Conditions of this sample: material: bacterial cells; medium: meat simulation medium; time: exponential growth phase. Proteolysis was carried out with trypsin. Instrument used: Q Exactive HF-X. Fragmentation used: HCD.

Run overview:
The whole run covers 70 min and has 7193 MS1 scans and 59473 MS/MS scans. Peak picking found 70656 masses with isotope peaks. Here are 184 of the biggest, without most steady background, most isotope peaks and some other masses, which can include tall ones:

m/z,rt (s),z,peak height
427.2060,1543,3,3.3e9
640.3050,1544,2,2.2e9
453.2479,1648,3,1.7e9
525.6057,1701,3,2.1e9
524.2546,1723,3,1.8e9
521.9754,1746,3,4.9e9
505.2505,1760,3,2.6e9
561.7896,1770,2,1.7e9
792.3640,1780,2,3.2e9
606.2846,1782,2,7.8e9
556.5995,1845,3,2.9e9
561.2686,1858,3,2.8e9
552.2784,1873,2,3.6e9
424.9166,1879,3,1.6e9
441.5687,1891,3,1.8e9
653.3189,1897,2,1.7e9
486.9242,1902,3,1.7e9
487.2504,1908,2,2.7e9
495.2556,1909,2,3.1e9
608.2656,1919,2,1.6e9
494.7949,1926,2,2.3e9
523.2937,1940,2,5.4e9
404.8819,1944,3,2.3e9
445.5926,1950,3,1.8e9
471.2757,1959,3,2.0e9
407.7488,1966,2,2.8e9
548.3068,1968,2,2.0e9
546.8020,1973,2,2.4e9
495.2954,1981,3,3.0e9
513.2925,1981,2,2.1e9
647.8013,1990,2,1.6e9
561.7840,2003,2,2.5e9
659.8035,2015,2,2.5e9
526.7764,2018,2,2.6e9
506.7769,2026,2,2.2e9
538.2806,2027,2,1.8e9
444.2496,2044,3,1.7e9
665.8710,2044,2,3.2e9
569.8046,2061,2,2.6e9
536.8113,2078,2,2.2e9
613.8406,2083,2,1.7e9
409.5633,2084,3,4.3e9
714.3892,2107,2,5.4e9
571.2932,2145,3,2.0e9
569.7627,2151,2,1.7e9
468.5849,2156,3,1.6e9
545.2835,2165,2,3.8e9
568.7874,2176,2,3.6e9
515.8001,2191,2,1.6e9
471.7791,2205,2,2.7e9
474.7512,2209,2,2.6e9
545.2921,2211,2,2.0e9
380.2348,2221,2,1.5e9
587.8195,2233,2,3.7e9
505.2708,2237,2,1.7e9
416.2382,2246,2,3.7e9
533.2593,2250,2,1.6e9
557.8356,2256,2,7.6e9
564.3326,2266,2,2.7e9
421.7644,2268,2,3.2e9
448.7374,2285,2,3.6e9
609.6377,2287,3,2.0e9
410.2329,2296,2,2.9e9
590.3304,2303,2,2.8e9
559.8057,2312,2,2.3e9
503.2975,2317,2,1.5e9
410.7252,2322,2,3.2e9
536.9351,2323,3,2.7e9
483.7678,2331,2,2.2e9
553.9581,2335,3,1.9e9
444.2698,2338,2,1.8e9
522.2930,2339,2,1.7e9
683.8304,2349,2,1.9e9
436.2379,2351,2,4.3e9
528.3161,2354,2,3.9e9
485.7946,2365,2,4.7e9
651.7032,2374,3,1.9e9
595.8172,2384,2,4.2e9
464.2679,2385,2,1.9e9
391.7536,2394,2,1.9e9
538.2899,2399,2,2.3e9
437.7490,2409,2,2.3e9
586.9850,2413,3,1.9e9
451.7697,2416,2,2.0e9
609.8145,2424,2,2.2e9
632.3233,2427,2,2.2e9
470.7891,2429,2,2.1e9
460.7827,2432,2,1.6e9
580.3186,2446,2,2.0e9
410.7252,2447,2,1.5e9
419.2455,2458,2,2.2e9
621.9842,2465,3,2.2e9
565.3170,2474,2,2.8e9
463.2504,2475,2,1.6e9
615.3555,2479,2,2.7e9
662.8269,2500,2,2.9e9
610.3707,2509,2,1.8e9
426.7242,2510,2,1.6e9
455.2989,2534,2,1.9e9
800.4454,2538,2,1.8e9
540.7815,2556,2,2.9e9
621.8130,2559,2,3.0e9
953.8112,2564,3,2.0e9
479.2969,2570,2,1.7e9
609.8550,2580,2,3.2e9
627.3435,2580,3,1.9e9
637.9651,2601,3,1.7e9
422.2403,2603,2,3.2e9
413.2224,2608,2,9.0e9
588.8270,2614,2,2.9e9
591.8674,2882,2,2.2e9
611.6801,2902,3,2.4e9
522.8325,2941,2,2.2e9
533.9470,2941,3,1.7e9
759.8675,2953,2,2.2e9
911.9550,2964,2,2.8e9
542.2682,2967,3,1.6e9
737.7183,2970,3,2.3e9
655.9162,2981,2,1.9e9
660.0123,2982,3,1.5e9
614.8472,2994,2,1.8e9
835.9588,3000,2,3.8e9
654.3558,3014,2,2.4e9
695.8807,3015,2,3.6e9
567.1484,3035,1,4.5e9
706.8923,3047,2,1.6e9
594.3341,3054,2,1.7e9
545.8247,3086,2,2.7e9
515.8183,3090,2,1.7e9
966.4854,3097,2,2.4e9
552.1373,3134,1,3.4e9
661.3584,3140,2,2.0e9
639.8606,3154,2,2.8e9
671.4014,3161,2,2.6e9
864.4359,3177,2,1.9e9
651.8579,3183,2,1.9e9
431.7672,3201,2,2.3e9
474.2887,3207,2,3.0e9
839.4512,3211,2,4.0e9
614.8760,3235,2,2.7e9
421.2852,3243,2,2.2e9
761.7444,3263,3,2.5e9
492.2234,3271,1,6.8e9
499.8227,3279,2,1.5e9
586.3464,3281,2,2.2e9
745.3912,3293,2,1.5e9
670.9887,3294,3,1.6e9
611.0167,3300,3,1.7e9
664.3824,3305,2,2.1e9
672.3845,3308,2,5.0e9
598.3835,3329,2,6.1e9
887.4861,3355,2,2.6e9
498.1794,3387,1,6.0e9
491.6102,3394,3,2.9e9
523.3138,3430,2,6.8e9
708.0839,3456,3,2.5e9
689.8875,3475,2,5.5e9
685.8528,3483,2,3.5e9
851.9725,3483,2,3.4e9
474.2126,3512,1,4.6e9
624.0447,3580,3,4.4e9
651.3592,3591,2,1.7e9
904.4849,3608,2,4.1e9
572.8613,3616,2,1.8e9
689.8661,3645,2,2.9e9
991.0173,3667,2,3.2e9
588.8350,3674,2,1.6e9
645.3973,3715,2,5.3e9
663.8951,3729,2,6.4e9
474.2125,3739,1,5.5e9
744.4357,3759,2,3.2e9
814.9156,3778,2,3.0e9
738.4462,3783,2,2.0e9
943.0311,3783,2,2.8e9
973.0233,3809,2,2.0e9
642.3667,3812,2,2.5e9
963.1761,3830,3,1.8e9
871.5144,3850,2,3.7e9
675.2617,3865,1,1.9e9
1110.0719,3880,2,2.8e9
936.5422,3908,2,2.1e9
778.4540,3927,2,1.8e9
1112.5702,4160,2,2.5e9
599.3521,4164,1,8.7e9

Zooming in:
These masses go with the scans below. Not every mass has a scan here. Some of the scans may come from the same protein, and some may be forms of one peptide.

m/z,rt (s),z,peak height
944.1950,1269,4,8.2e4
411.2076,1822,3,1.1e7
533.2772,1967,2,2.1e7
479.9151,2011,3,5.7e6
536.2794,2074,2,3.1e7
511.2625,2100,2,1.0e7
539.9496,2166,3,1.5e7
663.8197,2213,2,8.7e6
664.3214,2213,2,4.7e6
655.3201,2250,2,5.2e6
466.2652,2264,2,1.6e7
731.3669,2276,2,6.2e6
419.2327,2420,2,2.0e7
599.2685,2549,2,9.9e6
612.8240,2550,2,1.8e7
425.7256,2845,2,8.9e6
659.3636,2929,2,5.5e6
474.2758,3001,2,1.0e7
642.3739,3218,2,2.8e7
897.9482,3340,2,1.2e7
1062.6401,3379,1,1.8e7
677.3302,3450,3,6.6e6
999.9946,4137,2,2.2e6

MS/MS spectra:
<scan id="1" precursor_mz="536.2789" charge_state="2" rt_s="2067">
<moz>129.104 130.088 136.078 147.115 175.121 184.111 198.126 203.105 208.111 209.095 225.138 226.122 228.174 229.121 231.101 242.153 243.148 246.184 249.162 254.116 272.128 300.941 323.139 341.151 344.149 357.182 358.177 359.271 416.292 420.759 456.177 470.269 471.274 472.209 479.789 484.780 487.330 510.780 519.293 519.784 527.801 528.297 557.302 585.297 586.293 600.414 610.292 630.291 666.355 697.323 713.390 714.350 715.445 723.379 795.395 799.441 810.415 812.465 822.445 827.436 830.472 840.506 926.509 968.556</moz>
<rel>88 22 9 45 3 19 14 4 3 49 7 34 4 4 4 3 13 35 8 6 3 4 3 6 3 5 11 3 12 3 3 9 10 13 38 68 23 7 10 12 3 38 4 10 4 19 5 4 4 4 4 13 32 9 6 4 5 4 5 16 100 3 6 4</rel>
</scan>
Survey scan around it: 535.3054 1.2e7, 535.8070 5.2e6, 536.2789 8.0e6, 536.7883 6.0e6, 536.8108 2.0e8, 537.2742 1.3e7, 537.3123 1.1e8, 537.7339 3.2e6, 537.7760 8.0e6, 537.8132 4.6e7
Labelled peaks: y1 +K 147.115, y5 666.355, y6 +E 795.395, y1-17 130.088, a2 249.162, Y immonium 136.078
Best hit: LYEYVQEK
Certainty: long shot, 35%

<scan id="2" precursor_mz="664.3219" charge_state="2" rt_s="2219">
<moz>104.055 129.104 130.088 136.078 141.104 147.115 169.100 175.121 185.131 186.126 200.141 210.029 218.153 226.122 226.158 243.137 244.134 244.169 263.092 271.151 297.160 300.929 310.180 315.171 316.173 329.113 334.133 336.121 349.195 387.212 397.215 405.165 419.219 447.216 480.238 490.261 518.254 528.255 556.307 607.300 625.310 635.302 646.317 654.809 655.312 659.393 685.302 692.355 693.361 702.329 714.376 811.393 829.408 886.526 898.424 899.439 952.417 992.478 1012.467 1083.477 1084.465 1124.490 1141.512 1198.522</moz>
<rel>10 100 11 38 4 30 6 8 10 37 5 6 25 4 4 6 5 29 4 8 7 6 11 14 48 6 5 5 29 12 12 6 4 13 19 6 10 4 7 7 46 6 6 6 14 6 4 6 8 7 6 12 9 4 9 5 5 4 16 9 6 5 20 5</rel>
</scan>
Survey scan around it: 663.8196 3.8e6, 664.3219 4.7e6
Labelled peaks: y1 +K 147.115, y2 +P 244.169, y6 692.355, b2 +KD 244.134, y1-17 130.088, b2-18 226.122, M immonium 104.055, Y immonium 136.078, y6 isotope 693.361
Best hit: KDGMMAPGYMPK as its M+2 isotope
Certainty: long shot, 35%

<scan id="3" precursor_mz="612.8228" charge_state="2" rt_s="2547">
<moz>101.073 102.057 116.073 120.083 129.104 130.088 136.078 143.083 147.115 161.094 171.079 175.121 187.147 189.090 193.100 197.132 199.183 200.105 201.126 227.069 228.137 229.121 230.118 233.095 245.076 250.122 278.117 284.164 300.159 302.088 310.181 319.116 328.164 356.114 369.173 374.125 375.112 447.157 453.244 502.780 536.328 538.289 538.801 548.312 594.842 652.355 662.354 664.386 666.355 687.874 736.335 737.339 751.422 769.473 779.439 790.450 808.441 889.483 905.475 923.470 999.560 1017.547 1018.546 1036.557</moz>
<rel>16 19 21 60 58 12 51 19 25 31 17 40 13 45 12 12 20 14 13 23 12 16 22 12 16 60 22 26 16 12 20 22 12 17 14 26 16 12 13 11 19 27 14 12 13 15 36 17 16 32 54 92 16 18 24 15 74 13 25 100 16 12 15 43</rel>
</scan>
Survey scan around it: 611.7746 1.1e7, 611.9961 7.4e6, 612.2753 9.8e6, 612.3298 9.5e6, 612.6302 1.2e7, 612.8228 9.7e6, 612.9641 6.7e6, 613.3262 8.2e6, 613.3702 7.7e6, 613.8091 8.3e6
Labelled peaks: y1 +R 175.121, y4 +TFL 536.328, y5 +Q 664.386, y6 +S 751.422, y7 +G 808.441, y8 +D 923.470, y9 +L 1036.557, b2 +ST 189.090, y9-18 1018.546, b2-18 171.079, b3-18 284.164, a2 161.094, Q immonium 101.073, F immonium 120.083
Best hit: STLDGSQTFLR
Certainty: near certain, 99%

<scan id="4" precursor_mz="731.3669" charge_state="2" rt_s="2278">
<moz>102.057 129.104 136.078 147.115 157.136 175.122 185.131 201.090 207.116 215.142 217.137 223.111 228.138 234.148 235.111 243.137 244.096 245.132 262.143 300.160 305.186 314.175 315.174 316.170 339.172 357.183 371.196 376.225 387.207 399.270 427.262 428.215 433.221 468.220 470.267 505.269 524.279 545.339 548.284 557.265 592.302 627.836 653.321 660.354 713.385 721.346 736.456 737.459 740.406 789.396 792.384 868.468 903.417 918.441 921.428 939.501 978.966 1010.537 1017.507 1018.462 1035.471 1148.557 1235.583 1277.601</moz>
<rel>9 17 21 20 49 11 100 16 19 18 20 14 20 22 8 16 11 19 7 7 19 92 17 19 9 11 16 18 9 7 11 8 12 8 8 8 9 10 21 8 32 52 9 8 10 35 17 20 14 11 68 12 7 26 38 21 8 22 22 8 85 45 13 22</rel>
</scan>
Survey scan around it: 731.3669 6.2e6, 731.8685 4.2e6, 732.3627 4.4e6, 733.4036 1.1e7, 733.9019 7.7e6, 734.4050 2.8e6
Labelled peaks: y1 +K 147.115, y2 +S 234.148, y3 +A 305.186, y4 +A 376.225, y5 +E 505.269, y6 +S 592.302, y7 +E 721.346, y8 +A 792.384, y9 +E 921.428, y10 +N 1035.471, y11 +L 1148.557, y12 +E 1277.601, b2 +LA 185.131, b3 +E 314.175, b4 +L 427.262, y1-18 129.104, y9-18 903.417, b5-17 524.279, b6-17 653.321, a2 157.136, internal AE 201.090, internal EL-28 215.142, internal EL 243.137, internal NE 244.096, internal ELN-18 339.172, internal ELN 357.183, E immonium 102.057
Best hit: LAELNEAESEAASK
Certainty: near certain, 99%
Likely also present: LNSMVEENISGNR, charge 2, m/z 731.87; its peaks: y1 175.122, b2 228.138, y4 433.221, y6 660.354, y7 789.396, y8 918.441, y9 1017.507, y11 1235.583

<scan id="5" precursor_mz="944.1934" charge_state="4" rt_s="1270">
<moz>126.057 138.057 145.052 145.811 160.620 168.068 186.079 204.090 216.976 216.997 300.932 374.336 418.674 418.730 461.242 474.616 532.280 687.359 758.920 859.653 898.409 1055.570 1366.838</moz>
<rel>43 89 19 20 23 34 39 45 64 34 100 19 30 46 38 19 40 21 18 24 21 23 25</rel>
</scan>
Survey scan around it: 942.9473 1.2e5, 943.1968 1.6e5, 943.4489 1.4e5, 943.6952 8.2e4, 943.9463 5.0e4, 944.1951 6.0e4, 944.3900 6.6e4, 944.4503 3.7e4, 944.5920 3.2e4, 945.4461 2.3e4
Labelled peaks: none made
Best hit: no reliable match

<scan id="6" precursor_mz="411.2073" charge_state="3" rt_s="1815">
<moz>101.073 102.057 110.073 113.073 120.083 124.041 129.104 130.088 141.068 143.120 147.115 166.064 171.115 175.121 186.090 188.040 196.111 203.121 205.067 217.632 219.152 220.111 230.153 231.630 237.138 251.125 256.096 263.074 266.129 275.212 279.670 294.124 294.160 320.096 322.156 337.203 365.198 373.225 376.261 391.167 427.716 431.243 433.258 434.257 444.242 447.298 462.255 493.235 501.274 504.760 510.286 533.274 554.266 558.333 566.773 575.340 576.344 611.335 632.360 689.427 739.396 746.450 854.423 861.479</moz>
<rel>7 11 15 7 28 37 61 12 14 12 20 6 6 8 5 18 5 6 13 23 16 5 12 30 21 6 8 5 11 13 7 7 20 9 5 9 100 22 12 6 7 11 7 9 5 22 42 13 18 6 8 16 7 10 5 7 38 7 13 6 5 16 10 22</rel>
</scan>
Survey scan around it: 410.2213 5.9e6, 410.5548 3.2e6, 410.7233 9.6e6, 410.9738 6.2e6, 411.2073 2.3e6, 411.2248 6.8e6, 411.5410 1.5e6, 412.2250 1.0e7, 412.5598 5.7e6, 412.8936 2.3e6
Labelled peaks: y1 +R 175.121, y3 +PT 373.225, y4 +H 510.286, y5 +T 611.335, y6 +Q 739.396, y7 +D 854.423, y7^2 427.716, y8^2 +M 493.235, y9^2 +F 566.773, a2 219.152, Q immonium 101.073, H immonium 110.073, F immonium 120.083
Best hit: VFMDQTHPTR
Certainty: near certain, 99%
Likely also present: VHGAPLGM(+15.99)DGIEATKK, charge 4, m/z 410.72; its peaks: y1 147.115, b2 237.138, y2 275.212, b3 294.160, b4 365.198, y3 376.261, y4 447.298, b5 462.255, b6 575.340, y5 576.344, b7 632.360, y6 689.427, y7 746.450, y8 861.479

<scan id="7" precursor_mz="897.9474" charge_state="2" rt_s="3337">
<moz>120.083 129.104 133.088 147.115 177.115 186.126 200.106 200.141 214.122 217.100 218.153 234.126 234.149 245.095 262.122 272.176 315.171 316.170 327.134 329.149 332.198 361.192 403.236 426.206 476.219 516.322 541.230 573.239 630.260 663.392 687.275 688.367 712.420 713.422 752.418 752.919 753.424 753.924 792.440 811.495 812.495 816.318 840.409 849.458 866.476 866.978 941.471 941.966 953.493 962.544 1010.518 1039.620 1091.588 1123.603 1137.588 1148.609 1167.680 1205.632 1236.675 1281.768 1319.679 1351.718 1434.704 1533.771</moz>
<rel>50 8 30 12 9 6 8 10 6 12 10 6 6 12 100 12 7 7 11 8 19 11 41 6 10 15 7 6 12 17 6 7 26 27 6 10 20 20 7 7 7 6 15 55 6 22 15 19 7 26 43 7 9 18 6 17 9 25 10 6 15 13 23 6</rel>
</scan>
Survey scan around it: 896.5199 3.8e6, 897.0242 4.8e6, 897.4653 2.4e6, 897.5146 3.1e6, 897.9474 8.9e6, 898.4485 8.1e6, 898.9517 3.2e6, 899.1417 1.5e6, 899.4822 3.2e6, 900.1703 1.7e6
Labelled peaks: y1 +K 147.115, y2 +A 218.153, y3 +N 332.198, y4 +A 403.236, y5 +I 516.322, y6 +F 663.392, y7 +E 792.440, y8 +G 849.458, y9 +I 962.544, y10 +E 1091.588, y11 +G 1148.609, y12 +G 1205.632, y13 +N 1319.679, y14 +D 1434.704, y15 +V 1533.771, b2 +FN 262.122, b3 +V 361.192, b4 +D 476.219, y1-18 129.104, y2-18 200.141, y3-17 315.171, b2-17 245.095, b5-17 573.239, b6-17 630.260, a2 234.126, internal NV-28 186.126, internal NV 214.122, internal NVD 329.149, F immonium 120.083
Best hit: FNVDNGGEIGEFIANAK
Certainty: near certain, 99%
Likely also present: ENTVDLLGINYYQPR, charge 2, m/z 897.97; its peaks: y2 272.176, y6 840.409, y7 953.493, y8 1010.518, y9 1123.603, y11 1351.718

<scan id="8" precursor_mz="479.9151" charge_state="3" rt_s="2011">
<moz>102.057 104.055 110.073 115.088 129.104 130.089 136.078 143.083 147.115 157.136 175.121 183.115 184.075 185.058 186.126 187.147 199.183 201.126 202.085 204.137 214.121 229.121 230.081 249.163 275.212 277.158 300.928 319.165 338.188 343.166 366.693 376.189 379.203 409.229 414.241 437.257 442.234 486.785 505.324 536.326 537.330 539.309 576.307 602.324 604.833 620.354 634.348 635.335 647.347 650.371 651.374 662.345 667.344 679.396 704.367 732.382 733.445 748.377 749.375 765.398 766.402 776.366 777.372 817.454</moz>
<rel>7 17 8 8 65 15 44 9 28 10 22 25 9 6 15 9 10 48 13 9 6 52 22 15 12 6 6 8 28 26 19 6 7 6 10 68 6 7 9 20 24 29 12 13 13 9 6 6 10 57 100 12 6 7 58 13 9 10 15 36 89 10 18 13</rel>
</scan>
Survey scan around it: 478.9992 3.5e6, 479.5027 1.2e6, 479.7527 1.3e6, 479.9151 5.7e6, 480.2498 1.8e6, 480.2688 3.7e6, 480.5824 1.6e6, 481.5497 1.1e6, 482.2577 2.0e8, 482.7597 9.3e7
Labelled peaks: y1 +K 147.115, y2 +K 275.212, y4 +MV 505.324, y5 +D 620.354, y6 +L 733.445, y9^2 +SEK 539.309, y10^2 +M 604.833, y11^2 +D 662.345, b2 +ND 230.081, y1-18 129.104, y1-17 130.089, y8-18^2 486.785, a2 202.085, E immonium 102.057, M immonium 104.055
Best hit: NDMSEKLDMVKK
Certainty: near certain, 99%

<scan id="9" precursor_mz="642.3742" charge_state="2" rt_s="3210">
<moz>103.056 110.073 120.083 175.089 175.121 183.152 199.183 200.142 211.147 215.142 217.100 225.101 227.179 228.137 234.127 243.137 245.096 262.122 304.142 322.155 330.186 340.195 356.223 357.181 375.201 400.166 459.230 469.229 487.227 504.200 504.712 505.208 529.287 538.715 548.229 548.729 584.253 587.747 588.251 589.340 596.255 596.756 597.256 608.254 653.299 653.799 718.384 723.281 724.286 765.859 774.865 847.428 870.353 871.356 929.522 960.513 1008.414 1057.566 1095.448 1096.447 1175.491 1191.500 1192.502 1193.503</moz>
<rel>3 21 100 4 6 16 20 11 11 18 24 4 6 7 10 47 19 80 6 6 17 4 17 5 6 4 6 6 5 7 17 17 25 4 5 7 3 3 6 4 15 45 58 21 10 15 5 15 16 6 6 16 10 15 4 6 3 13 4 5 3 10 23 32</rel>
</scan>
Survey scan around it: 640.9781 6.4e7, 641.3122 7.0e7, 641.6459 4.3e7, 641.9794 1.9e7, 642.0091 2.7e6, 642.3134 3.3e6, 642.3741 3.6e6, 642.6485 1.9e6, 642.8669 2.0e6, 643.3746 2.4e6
Labelled peaks: y1 +R 175.121, y5 589.340, y6 +E 718.384, y7 +E 847.428, y8 +L 960.513, y9 +P 1057.566, y9^2 529.287, b2 +LI 227.179, a2 199.183
Best hit: LIPLEEVDLSR
Certainty: very likely, 90%

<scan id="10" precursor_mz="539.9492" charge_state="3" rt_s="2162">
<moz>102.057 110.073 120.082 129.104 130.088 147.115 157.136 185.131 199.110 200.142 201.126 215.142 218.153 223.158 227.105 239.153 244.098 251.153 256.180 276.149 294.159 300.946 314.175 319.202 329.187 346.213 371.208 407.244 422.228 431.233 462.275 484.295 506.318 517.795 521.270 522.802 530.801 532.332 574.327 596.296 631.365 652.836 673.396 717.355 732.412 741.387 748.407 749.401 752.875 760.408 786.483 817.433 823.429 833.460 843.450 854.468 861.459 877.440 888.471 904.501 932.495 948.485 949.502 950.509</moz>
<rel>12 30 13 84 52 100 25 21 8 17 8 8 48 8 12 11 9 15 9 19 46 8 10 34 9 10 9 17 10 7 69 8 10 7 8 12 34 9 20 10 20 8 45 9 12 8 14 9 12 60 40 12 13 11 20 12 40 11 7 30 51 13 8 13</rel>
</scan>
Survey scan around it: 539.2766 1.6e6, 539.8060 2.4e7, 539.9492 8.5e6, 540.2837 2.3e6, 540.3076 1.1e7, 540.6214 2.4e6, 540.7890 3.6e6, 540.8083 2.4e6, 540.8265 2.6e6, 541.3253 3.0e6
Relative to scan 4, the neutral mass is about 156.11 Da heavier. Shared peaks include scan 4's b2 and b3. Moved by the same mass: that scan's y4 to 532.332 (y5 here), y6 to 748.407 (y7 here), y7 to 877.440 (y8 here), y8 to 948.485 (y9 here).
Labelled peaks: y5 532.332, y7 +SE 748.407, y8 +E 877.440, y9 +A 948.485, y11^2 +NE 596.296, y12^2 +L 652.836, y13^2 +E 717.355, y14^2 +A 752.875, b2 +LA 185.131, b3 +E 314.175, b7 741.387, a2 157.136, E immonium 102.057
Best hit: LAELNEAESEAASKR
Certainty: very likely, 90%
Likely also present: VRDLFETAK, charge 2, m/z 539.81; its peaks: y1 147.115, y2 218.153, b2 256.180, y3 319.202, b3 371.208, b4 484.295, b5 631.365, b6 760.408, y7 823.429, b7 861.459, b8 932.495

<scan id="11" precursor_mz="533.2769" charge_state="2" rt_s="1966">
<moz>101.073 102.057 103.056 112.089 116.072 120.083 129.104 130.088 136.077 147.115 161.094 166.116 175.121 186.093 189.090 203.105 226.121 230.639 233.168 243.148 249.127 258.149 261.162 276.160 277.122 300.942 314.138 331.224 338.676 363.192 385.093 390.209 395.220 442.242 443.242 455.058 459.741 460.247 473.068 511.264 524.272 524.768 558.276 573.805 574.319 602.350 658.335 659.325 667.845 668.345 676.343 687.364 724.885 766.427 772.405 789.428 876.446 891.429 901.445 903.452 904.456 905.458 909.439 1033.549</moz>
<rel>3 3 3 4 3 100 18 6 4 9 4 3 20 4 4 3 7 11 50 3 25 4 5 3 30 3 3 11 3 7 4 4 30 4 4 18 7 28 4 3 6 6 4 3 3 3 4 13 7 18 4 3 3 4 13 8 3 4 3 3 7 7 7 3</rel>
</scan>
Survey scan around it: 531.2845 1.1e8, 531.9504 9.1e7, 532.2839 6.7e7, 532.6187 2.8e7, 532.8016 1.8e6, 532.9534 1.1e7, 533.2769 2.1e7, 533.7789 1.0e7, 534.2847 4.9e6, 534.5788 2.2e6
Labelled peaks: y1 +R 175.121, y2 +R 331.224, y5 +TDE 676.343, y5^2 338.676, y6 +L 789.428, y6^2 395.220, y7^2 +E 459.741, b2 +FE 277.122, b3 +L 390.209, b7 891.429, y3-17 443.242, y4-17 558.276, y5-18 658.335, y5-17 659.325, y6-17 772.405, y7-17 901.445, a2 249.127, prec-18^2 524.272, prec-17^2 524.768, E immonium 102.057, R-17 immonium 112.089, F immonium 120.083
Best hit: FELTDERR
Certainty: near certain, 99%

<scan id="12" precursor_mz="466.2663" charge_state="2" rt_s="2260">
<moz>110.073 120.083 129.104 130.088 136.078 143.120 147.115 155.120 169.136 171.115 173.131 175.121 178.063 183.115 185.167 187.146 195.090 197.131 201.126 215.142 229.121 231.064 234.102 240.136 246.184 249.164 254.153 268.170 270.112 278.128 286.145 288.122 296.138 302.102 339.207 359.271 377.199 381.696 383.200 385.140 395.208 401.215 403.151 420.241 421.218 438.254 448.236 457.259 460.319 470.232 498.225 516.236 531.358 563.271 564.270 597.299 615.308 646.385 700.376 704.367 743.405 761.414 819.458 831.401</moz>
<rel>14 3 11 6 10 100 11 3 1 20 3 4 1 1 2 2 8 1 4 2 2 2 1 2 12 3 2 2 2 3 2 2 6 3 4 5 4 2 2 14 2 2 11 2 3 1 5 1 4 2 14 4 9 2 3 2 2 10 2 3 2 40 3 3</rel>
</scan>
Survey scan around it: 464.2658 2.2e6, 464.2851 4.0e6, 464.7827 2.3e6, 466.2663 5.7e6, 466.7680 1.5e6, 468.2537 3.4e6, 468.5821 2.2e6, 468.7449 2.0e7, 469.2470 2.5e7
Labelled peaks: y1 +K 147.115, y2 +V 246.184, y3 +I 359.271, y4 +T 460.319, y5 +A 531.358, y6 +D 646.385, y7 +D 761.414, b2 +GL 171.115, b3 +D 286.145, y1-18 129.104, y1-17 130.088, y7-18 743.405, a2 143.120, prec-18^2 457.259, internal TI-28 187.146, internal TI-18 197.131, internal LD-28 201.126, internal TI 215.142, internal LD 229.121, internal DD 231.064, internal DAT-18 270.112, internal DAT 288.122, internal DDA 302.102, internal DDAT 403.151
Best hit: GLDDATIVK
Certainty: near certain, 99%

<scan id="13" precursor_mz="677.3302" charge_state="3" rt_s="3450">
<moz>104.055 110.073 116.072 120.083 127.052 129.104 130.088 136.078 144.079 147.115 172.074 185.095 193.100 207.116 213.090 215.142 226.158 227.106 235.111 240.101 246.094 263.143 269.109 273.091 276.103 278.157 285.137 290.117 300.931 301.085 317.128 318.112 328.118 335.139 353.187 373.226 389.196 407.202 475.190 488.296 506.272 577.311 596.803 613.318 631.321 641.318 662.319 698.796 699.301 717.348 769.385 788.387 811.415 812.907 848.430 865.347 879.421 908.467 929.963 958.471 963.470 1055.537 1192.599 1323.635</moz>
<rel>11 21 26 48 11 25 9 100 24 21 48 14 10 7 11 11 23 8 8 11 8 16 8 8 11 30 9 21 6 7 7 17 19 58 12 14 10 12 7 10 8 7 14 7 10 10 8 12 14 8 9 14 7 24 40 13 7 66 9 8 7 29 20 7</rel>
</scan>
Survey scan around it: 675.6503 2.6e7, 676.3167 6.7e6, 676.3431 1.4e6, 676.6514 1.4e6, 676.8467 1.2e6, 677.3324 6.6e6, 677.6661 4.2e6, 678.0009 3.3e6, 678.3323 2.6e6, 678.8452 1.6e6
Labelled peaks: y1 +K 147.115, y2 +M 278.157, y3 +E 407.202, y4 +V 506.272, y5 +A 577.311, y7 +SF 811.415, y8 +P 908.467, y9 +F 1055.537, y10 +H 1192.599, y10^2 596.803, y11 +M 1323.635, y11^2 662.319, y13^2 +TL 769.385, y14^2 +S 812.907, y15^2 +A 848.430, y16^2 +Y 929.963, y17^2 +G 958.471, b2 +NG 172.074, b3 +Y 335.139, y1-18 129.104, y1-17 130.088, b3-18 317.128, b3-17 318.112, a2 144.079, internal PS 185.095, internal YA-28 207.116, internal TL 215.142, internal YA 235.111, internal MH 269.109, internal HF 285.137, internal PSFAVE 631.321, M immonium 104.055, H immonium 110.073, F immonium 120.083, Y immonium 136.078
Best hit: NGYASTLMHFPSFAVEMK
Certainty: near certain, 99%
Likely also present: DPDFDQFPKFP, charge 2, m/z 676.82; its peaks: y1 116.072, b2 213.090, y2 263.143, b3 328.118, b4 475.190, y4 488.296, b7 865.347

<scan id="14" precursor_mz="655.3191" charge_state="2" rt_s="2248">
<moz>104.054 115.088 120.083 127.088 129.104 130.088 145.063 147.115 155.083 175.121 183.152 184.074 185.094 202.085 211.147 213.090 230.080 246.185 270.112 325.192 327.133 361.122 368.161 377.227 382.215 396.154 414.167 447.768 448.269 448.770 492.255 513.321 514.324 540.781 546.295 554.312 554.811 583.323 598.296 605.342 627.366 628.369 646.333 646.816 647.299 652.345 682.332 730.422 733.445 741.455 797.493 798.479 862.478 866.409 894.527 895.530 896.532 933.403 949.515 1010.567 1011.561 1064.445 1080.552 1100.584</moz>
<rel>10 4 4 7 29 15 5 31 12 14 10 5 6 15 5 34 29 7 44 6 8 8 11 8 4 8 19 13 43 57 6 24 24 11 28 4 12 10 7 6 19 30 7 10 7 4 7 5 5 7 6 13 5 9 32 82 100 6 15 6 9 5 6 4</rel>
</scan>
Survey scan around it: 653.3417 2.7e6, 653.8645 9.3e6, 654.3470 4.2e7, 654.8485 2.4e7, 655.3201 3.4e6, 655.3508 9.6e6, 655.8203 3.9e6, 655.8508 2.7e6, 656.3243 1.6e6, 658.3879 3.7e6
Against scan 8, this peptide measures about 128.10 Da lighter. The peaks in common include scan 8's b2 and y1. Moved by the same mass, divided by the ion's charge: that scan's y4 to 377.227 (y3 here), y5 to 492.255 (y4 here), y6 to 605.342 (y5 here), y10^2 to 540.781 (y9^2 here), y11^2 to 598.296 (y10^2 here).
Labelled peaks: y1 +K 147.115, y2 +V 246.185, y3 +M 377.227, y4 +D 492.255, y5 +L 605.342, y7 +EK 862.478, y8 +S 949.515, y9 +M 1080.552, y9^2 540.781, y10^2 +D 598.296, b2 +ND 230.080, b3 +M 361.122, b8 933.403, b9 +M 1064.445, y1-18 129.104, y1-17 130.088, a2 202.085, M immonium 104.054
Best hit: NDMSEKLDMVK
Certainty: near certain, 99%
Likely also present: SGGPDPGINPQLR, charge 2, m/z 654.35; its peaks: b2 145.063, y1 175.121, b5 414.167, y4 513.321, y5 627.366, y8 894.527

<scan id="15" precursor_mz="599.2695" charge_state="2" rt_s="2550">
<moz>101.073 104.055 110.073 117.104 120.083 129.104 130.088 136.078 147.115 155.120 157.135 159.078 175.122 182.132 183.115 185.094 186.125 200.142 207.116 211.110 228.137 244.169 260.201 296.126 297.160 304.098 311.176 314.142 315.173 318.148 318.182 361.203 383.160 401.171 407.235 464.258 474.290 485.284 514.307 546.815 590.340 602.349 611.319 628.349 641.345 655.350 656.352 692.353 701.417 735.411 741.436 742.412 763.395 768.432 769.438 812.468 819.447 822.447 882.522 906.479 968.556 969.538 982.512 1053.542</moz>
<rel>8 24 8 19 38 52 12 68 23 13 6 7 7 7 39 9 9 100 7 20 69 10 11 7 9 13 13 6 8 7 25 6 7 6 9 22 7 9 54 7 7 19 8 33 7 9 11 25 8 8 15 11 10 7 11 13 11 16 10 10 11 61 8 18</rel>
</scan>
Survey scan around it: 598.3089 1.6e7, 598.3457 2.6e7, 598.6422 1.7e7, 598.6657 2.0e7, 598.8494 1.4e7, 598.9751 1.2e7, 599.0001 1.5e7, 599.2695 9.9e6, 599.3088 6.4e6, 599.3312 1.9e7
Labelled peaks: y1 +K 147.115, y2 +P 244.169, y6 692.353, y7 +A 763.395, b3 +DGM 304.098, y1-18 129.104, y1-17 130.088, M immonium 104.055, Y immonium 136.078
Best hit: DGMMAPGYMPK
Certainty: near certain, 98%
Likely also present: GKTGVFTGAYAINPVNGK, charge 3, m/z 598.67; its peaks: b2 186.125, y3 318.182, y5 514.307, b6 590.340, y6 628.349, y7 741.436, y8 812.468, b9 819.447, b10 982.512

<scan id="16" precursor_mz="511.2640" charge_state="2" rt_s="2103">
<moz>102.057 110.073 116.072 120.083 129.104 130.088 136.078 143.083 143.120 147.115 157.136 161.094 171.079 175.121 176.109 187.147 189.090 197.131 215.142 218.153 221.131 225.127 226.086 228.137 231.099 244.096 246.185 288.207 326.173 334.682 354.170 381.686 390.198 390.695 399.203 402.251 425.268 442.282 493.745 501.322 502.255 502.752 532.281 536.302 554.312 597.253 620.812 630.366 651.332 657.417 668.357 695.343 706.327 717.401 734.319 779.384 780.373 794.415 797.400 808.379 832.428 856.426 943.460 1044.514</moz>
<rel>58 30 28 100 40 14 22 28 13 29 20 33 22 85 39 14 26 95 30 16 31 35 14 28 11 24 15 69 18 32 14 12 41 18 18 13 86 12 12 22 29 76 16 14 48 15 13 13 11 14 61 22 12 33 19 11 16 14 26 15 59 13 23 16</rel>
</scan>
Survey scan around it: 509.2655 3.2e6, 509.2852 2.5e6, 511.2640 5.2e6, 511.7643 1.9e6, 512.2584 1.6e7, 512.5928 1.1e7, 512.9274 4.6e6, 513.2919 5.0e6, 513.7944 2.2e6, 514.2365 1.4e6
Labelled peaks: y1 +R 175.121, y2 +L 288.207, y3 +H 425.268, y4 +E 554.312, y5 +N 668.357, y5^2 334.682, y6 +E 797.400, y6^2 399.203, b2 +(-17.03)-QL 225.127, b3 +E 354.170, b5 +NE 597.253, b6 +H 734.319, y4-18 536.302, y5-17 651.332, y6-18 779.384, y6-17 780.373, y6-18^2 390.198, y6-17^2 390.695, a2 197.131, a3 326.173, a6 706.327, prec-18^2 502.255, prec-17^2 502.752, internal EN-18 226.086, internal EN 244.096, E immonium 102.057, H immonium 110.073
Best hit: (-17.03)-QLENEHLR
Certainty: near certain, 99%

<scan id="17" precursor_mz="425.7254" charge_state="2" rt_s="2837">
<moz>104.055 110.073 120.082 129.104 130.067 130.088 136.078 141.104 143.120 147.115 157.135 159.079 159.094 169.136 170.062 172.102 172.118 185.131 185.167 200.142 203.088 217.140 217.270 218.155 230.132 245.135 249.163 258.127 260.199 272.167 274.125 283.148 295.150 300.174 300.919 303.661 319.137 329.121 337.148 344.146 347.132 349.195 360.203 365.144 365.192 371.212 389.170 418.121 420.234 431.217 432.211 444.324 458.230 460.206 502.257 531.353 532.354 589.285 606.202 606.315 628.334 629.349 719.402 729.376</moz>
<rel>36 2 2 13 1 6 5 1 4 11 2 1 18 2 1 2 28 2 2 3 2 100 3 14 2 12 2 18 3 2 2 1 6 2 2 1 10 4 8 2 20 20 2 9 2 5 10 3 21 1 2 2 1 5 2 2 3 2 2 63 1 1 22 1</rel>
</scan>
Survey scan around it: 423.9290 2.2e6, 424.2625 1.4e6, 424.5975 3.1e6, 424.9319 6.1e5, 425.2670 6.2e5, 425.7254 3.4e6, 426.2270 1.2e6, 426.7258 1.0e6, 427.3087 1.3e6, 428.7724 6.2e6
Labelled peaks: y1 +K 147.115, y2 +A 218.155, y3 +M 349.195, y4 +A 420.234, y5 +W 606.315, y5^2 303.661, y6 +L 719.402, y6^2 360.203, b2 +ML 245.135, b3 +W 431.217, b4 +A 502.257, y1-18 129.104, y1-17 130.088, y2-18 200.142, y5-17 589.285, y5-17^2 295.150, a2 217.140, internal AM 203.088, internal WA-28 230.132, internal WA 258.127, internal AMA 274.125, internal LW 300.174, internal LWA 371.212, internal WAM 389.170, internal WAMA 460.206, M immonium 104.055, W immonium 159.094
Best hit: MLWAMAK
Certainty: near certain, 99%

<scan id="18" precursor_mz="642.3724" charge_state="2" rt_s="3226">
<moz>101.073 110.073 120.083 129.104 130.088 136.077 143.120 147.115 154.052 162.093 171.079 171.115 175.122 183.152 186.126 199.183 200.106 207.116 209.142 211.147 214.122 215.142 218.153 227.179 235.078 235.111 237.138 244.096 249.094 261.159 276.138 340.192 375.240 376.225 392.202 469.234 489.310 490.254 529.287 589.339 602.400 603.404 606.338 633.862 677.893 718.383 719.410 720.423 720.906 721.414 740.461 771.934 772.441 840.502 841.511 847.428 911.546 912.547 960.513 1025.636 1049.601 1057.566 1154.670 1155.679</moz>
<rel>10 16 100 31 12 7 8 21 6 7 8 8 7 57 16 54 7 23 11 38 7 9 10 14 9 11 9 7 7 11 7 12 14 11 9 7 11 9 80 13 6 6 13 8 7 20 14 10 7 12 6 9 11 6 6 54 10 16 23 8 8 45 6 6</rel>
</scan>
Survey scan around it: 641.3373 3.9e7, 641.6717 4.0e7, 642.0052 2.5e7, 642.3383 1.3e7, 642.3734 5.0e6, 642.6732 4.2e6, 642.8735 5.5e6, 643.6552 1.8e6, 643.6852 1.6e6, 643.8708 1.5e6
Same precursor as scan 9 and at about the same time. Shared peaks include scan 9's b2, y1, y5, y6, y7, y8, y9 and y9^2.
Labelled peaks: y1 +R 175.122, y3 +LS 375.240, y5 +VD 589.339, y6 +E 718.383, y7 +E 847.428, y8 +L 960.513, y9 +P 1057.566, y9^2 529.287, b2 +LI 227.179, a2 199.183, prec-17^2 633.862, internal PLE 340.192, internal PLEE 469.234
Best hit: LIPLEEVDLSR
Certainty: near certain, 99%
Likely also present: FSM(+15.99)TSAQEIATHILGTAK, charge 3, m/z 641.34; its peaks: y1 147.115, y2 218.153, b2 235.111, y4 376.225, y5 489.310, y6 602.400, y8 840.502, y9 911.546

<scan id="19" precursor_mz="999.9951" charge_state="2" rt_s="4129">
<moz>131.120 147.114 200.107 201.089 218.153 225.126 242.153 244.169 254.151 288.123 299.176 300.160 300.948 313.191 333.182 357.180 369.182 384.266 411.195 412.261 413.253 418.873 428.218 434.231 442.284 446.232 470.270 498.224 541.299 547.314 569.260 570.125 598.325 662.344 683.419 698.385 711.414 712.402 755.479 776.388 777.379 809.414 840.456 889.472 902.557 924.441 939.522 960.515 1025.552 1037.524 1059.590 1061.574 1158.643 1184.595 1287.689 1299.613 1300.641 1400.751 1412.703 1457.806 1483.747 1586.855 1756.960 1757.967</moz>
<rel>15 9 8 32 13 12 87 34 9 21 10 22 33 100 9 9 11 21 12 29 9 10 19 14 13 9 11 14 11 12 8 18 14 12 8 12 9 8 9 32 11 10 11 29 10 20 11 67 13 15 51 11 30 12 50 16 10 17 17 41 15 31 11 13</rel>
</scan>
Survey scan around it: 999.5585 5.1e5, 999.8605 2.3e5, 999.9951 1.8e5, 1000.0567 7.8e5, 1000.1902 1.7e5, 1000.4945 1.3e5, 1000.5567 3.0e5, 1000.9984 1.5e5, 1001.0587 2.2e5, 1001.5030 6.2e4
Labelled peaks: y1 +K 147.114, y2 +P 244.169, y4 +SD 446.232, y7 +SYL 809.414, y8 +D 924.441, y9 +I 1037.524, y10 +F 1184.595, y11 +D 1299.613, y12 +L 1412.703, y13 +A 1483.747, b2 +EA 201.089, b3 +V 300.160, y4-18 428.218, y5-18 541.299, b4-18 369.182, b5-18 498.224, b6-18 569.260, internal SEA 288.123
Best hit: EAVSEALDFIDSYLSDPK
Certainty: near certain, 99%

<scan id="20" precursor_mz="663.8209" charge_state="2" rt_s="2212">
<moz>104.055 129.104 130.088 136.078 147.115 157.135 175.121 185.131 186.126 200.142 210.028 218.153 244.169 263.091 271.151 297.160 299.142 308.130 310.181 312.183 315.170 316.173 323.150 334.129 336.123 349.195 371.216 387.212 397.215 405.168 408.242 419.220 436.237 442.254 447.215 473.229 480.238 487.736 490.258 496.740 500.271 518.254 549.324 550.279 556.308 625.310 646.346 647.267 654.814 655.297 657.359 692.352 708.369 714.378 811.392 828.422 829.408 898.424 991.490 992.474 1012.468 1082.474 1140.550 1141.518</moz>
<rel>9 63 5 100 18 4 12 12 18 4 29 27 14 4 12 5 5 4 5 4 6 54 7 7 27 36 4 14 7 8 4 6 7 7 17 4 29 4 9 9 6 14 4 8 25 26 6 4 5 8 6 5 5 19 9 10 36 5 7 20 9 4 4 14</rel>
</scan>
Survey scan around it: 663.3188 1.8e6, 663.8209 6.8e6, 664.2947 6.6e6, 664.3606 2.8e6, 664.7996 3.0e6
Labelled peaks: none made
Best hit: none found

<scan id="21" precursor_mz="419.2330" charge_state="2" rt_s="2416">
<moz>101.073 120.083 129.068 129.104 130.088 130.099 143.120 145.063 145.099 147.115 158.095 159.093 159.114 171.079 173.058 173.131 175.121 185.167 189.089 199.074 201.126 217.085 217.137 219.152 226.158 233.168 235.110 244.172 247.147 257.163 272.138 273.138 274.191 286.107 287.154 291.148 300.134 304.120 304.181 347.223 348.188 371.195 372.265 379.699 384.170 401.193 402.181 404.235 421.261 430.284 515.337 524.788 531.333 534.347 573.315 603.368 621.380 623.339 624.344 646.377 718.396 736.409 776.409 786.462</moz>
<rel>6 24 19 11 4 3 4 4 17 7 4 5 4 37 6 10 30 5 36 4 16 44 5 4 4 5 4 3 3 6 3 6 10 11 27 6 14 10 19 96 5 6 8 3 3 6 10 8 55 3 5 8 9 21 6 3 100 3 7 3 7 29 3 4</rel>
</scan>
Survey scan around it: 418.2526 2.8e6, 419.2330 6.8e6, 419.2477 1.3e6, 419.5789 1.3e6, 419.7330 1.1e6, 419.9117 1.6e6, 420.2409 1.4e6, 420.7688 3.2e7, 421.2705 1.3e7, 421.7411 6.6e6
Labelled peaks: y1 +R 175.121, y2 +V 274.191, y3 +F 421.261, y4 +L 534.347, y5 +S 621.380, y6 +D 736.409, b2 +TD 217.085, b3 +S 304.120, y1-17 158.095, y2-17 257.163, y3-17 404.235, y5-18 603.368, y6-18 718.396, b2-18 199.074, b3-18 286.107, a2 189.089, internal SL-28 173.131, internal SL 201.126, internal FV-28 219.152, internal FV 247.147, F immonium 120.083
Best hit: TDSLFVR
Certainty: near certain, 99%

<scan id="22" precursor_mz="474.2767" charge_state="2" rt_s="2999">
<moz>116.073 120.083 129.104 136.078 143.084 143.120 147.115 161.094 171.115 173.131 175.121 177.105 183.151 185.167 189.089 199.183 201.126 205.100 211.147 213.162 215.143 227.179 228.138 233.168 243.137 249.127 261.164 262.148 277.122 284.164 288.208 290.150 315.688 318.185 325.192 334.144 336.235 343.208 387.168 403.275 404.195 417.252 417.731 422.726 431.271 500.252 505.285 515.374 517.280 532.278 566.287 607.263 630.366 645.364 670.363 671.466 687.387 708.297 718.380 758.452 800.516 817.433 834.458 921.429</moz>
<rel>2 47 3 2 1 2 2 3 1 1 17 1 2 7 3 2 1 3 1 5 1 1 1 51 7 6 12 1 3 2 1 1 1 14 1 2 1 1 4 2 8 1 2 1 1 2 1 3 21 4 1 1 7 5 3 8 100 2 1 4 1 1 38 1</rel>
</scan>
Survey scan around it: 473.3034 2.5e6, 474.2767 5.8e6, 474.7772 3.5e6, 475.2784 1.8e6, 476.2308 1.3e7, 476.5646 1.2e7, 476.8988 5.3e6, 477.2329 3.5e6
Labelled peaks: y1 +R 175.121, y2 +D 290.150, y3 +N 404.195, y4 +I 517.280, y5 +L 630.366, y5^2 315.688, y6 +G 687.387, y7 +F 834.458, y7^2 417.731, b2 +IF 261.164, b3 +G 318.185, b4 +L 431.271, y3-17 387.168, y4-17 500.252, y6-17 670.363, y7-17 817.433, a2 233.168, a4 403.275, internal GL-28 143.120, internal GL 171.115, internal FG-28 177.105, internal LI-28 199.183, internal FG 205.100, internal LI 227.179, internal IN 228.138, F immonium 120.083
Best hit: IFGLINDR
Certainty: near certain, 99%

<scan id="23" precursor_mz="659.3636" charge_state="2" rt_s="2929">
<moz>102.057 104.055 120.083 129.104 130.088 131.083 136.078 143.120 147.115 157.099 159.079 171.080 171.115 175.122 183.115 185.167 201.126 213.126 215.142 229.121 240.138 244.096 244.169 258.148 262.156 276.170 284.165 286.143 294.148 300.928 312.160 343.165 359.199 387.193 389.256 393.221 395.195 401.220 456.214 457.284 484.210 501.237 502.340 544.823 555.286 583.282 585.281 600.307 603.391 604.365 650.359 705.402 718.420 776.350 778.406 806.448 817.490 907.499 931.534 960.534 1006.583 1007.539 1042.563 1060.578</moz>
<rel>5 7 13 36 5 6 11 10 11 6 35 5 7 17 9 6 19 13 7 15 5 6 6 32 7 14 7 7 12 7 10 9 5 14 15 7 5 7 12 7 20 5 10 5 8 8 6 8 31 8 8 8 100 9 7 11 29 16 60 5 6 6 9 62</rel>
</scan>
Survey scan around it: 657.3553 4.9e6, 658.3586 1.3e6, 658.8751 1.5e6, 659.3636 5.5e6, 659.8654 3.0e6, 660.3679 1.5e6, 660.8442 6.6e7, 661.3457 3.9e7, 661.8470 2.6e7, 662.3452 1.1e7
Labelled peaks: y1 +R 175.122, y2 +T 276.170, y3 +L 389.256, y4 +L 502.340, y5 +T 603.391, y6 +D 718.420, y7 +V 817.490, y8 +N 931.534, y9 +E 1060.578, b2 +TG 159.079, b3 +V 258.148, b4 +E 387.193, b5 +N 501.237, b6 +V 600.307, y9-18 1042.563, b3-18 240.138, b5-17 484.210, b6-17 583.282, a2 131.083, a4 359.199, prec-18^2 650.359, internal GV-28 129.104, internal GV 157.099, internal VE-28 201.126, internal TL 215.142, internal VE 229.121, internal EN 244.096, internal GVE 286.143, internal VEN 343.165, E immonium 102.057
Best hit: TGVENVDTLLTR
Certainty: near certain, 99%

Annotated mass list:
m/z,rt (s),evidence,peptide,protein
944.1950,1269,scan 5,unknown,-
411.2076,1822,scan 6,VFMDQTHPTR,DUF979 domain-containing protein (A0A2R7ZTM1)
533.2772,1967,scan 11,FELTDERR,dnaI
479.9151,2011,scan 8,NDMSEKLDMVKK,dnaI
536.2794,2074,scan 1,LYEYVQEK (only a guess),"dnaI, if the peptide is right"
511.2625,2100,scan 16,(-17.03)-QLENEHLR,dnaI
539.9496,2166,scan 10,LAELNEAESEAASKR,DUF979 domain-containing protein (A0A2R7ZTM1)
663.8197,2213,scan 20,unknown,-
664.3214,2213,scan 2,KDGMMAPGYMPK as its M+2 isotope (only a guess),"dnaI, if the peptide is right"
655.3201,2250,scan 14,NDMSEKLDMVK,dnaI
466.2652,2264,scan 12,GLDDATIVK,recX
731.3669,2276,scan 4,LAELNEAESEAASK,DUF979 domain-containing protein (A0A2R7ZTM1)
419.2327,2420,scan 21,TDSLFVR,Uncharacterized protein (A0AAW8RCN1)
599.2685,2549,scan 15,DGMMAPGYMPK,dnaI
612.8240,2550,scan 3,STLDGSQTFLR,Uncharacterized protein (A0AAW8RCN1)
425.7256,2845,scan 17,MLWAMAK,Amino acid permease (A0A4R9CIQ9)
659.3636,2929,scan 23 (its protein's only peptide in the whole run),TGVENVDTLLTR,nhaC (rests on one peptide)
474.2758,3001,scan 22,IFGLINDR,Amino acid permease (A0A4R9CIQ9)
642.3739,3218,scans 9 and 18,LIPLEEVDLSR,Amino acid permease (A0A4R9CIQ9)
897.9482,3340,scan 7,FNVDNGGEIGEFIANAK,Uncharacterized protein (A0AAW8RCN1)
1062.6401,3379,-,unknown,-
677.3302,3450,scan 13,NGYASTLMHFPSFAVEMK,dnaI
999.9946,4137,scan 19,EAVSEALDFIDSYLSDPK,dnaI

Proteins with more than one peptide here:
- Scans 3, 7 and 21: 3 peptides of Uncharacterized protein (MX635_06240, A0AAW8RCN1). These scans cover residues 73-83 and 110-133 of its 160 residues.
- Scans 4, 6 and 10: 3 peptides of DUF979 domain-containing protein (CKN69_03565, A0A2R7ZTM1). These scans cover residues 27-36 and 82-96 of its 307 residues.
- Scans 8, 11, 13, 14, 15, 16 and 19: 7 peptides of Primosomal protein DnaI (dnaI, A0AAW8RCI9). These scans cover residues 71-81, 129-154, 184-201, 207-218 and 265-272 of its 308 residues. Scans 1 and 2 may belong here too.
- Scans 9, 17, 18 and 22: 3 peptides of Amino acid permease (MX635_10710, A0A4R9CIQ9). These scans cover residues 309-315, 322-329 and 459-469 of its 472 residues.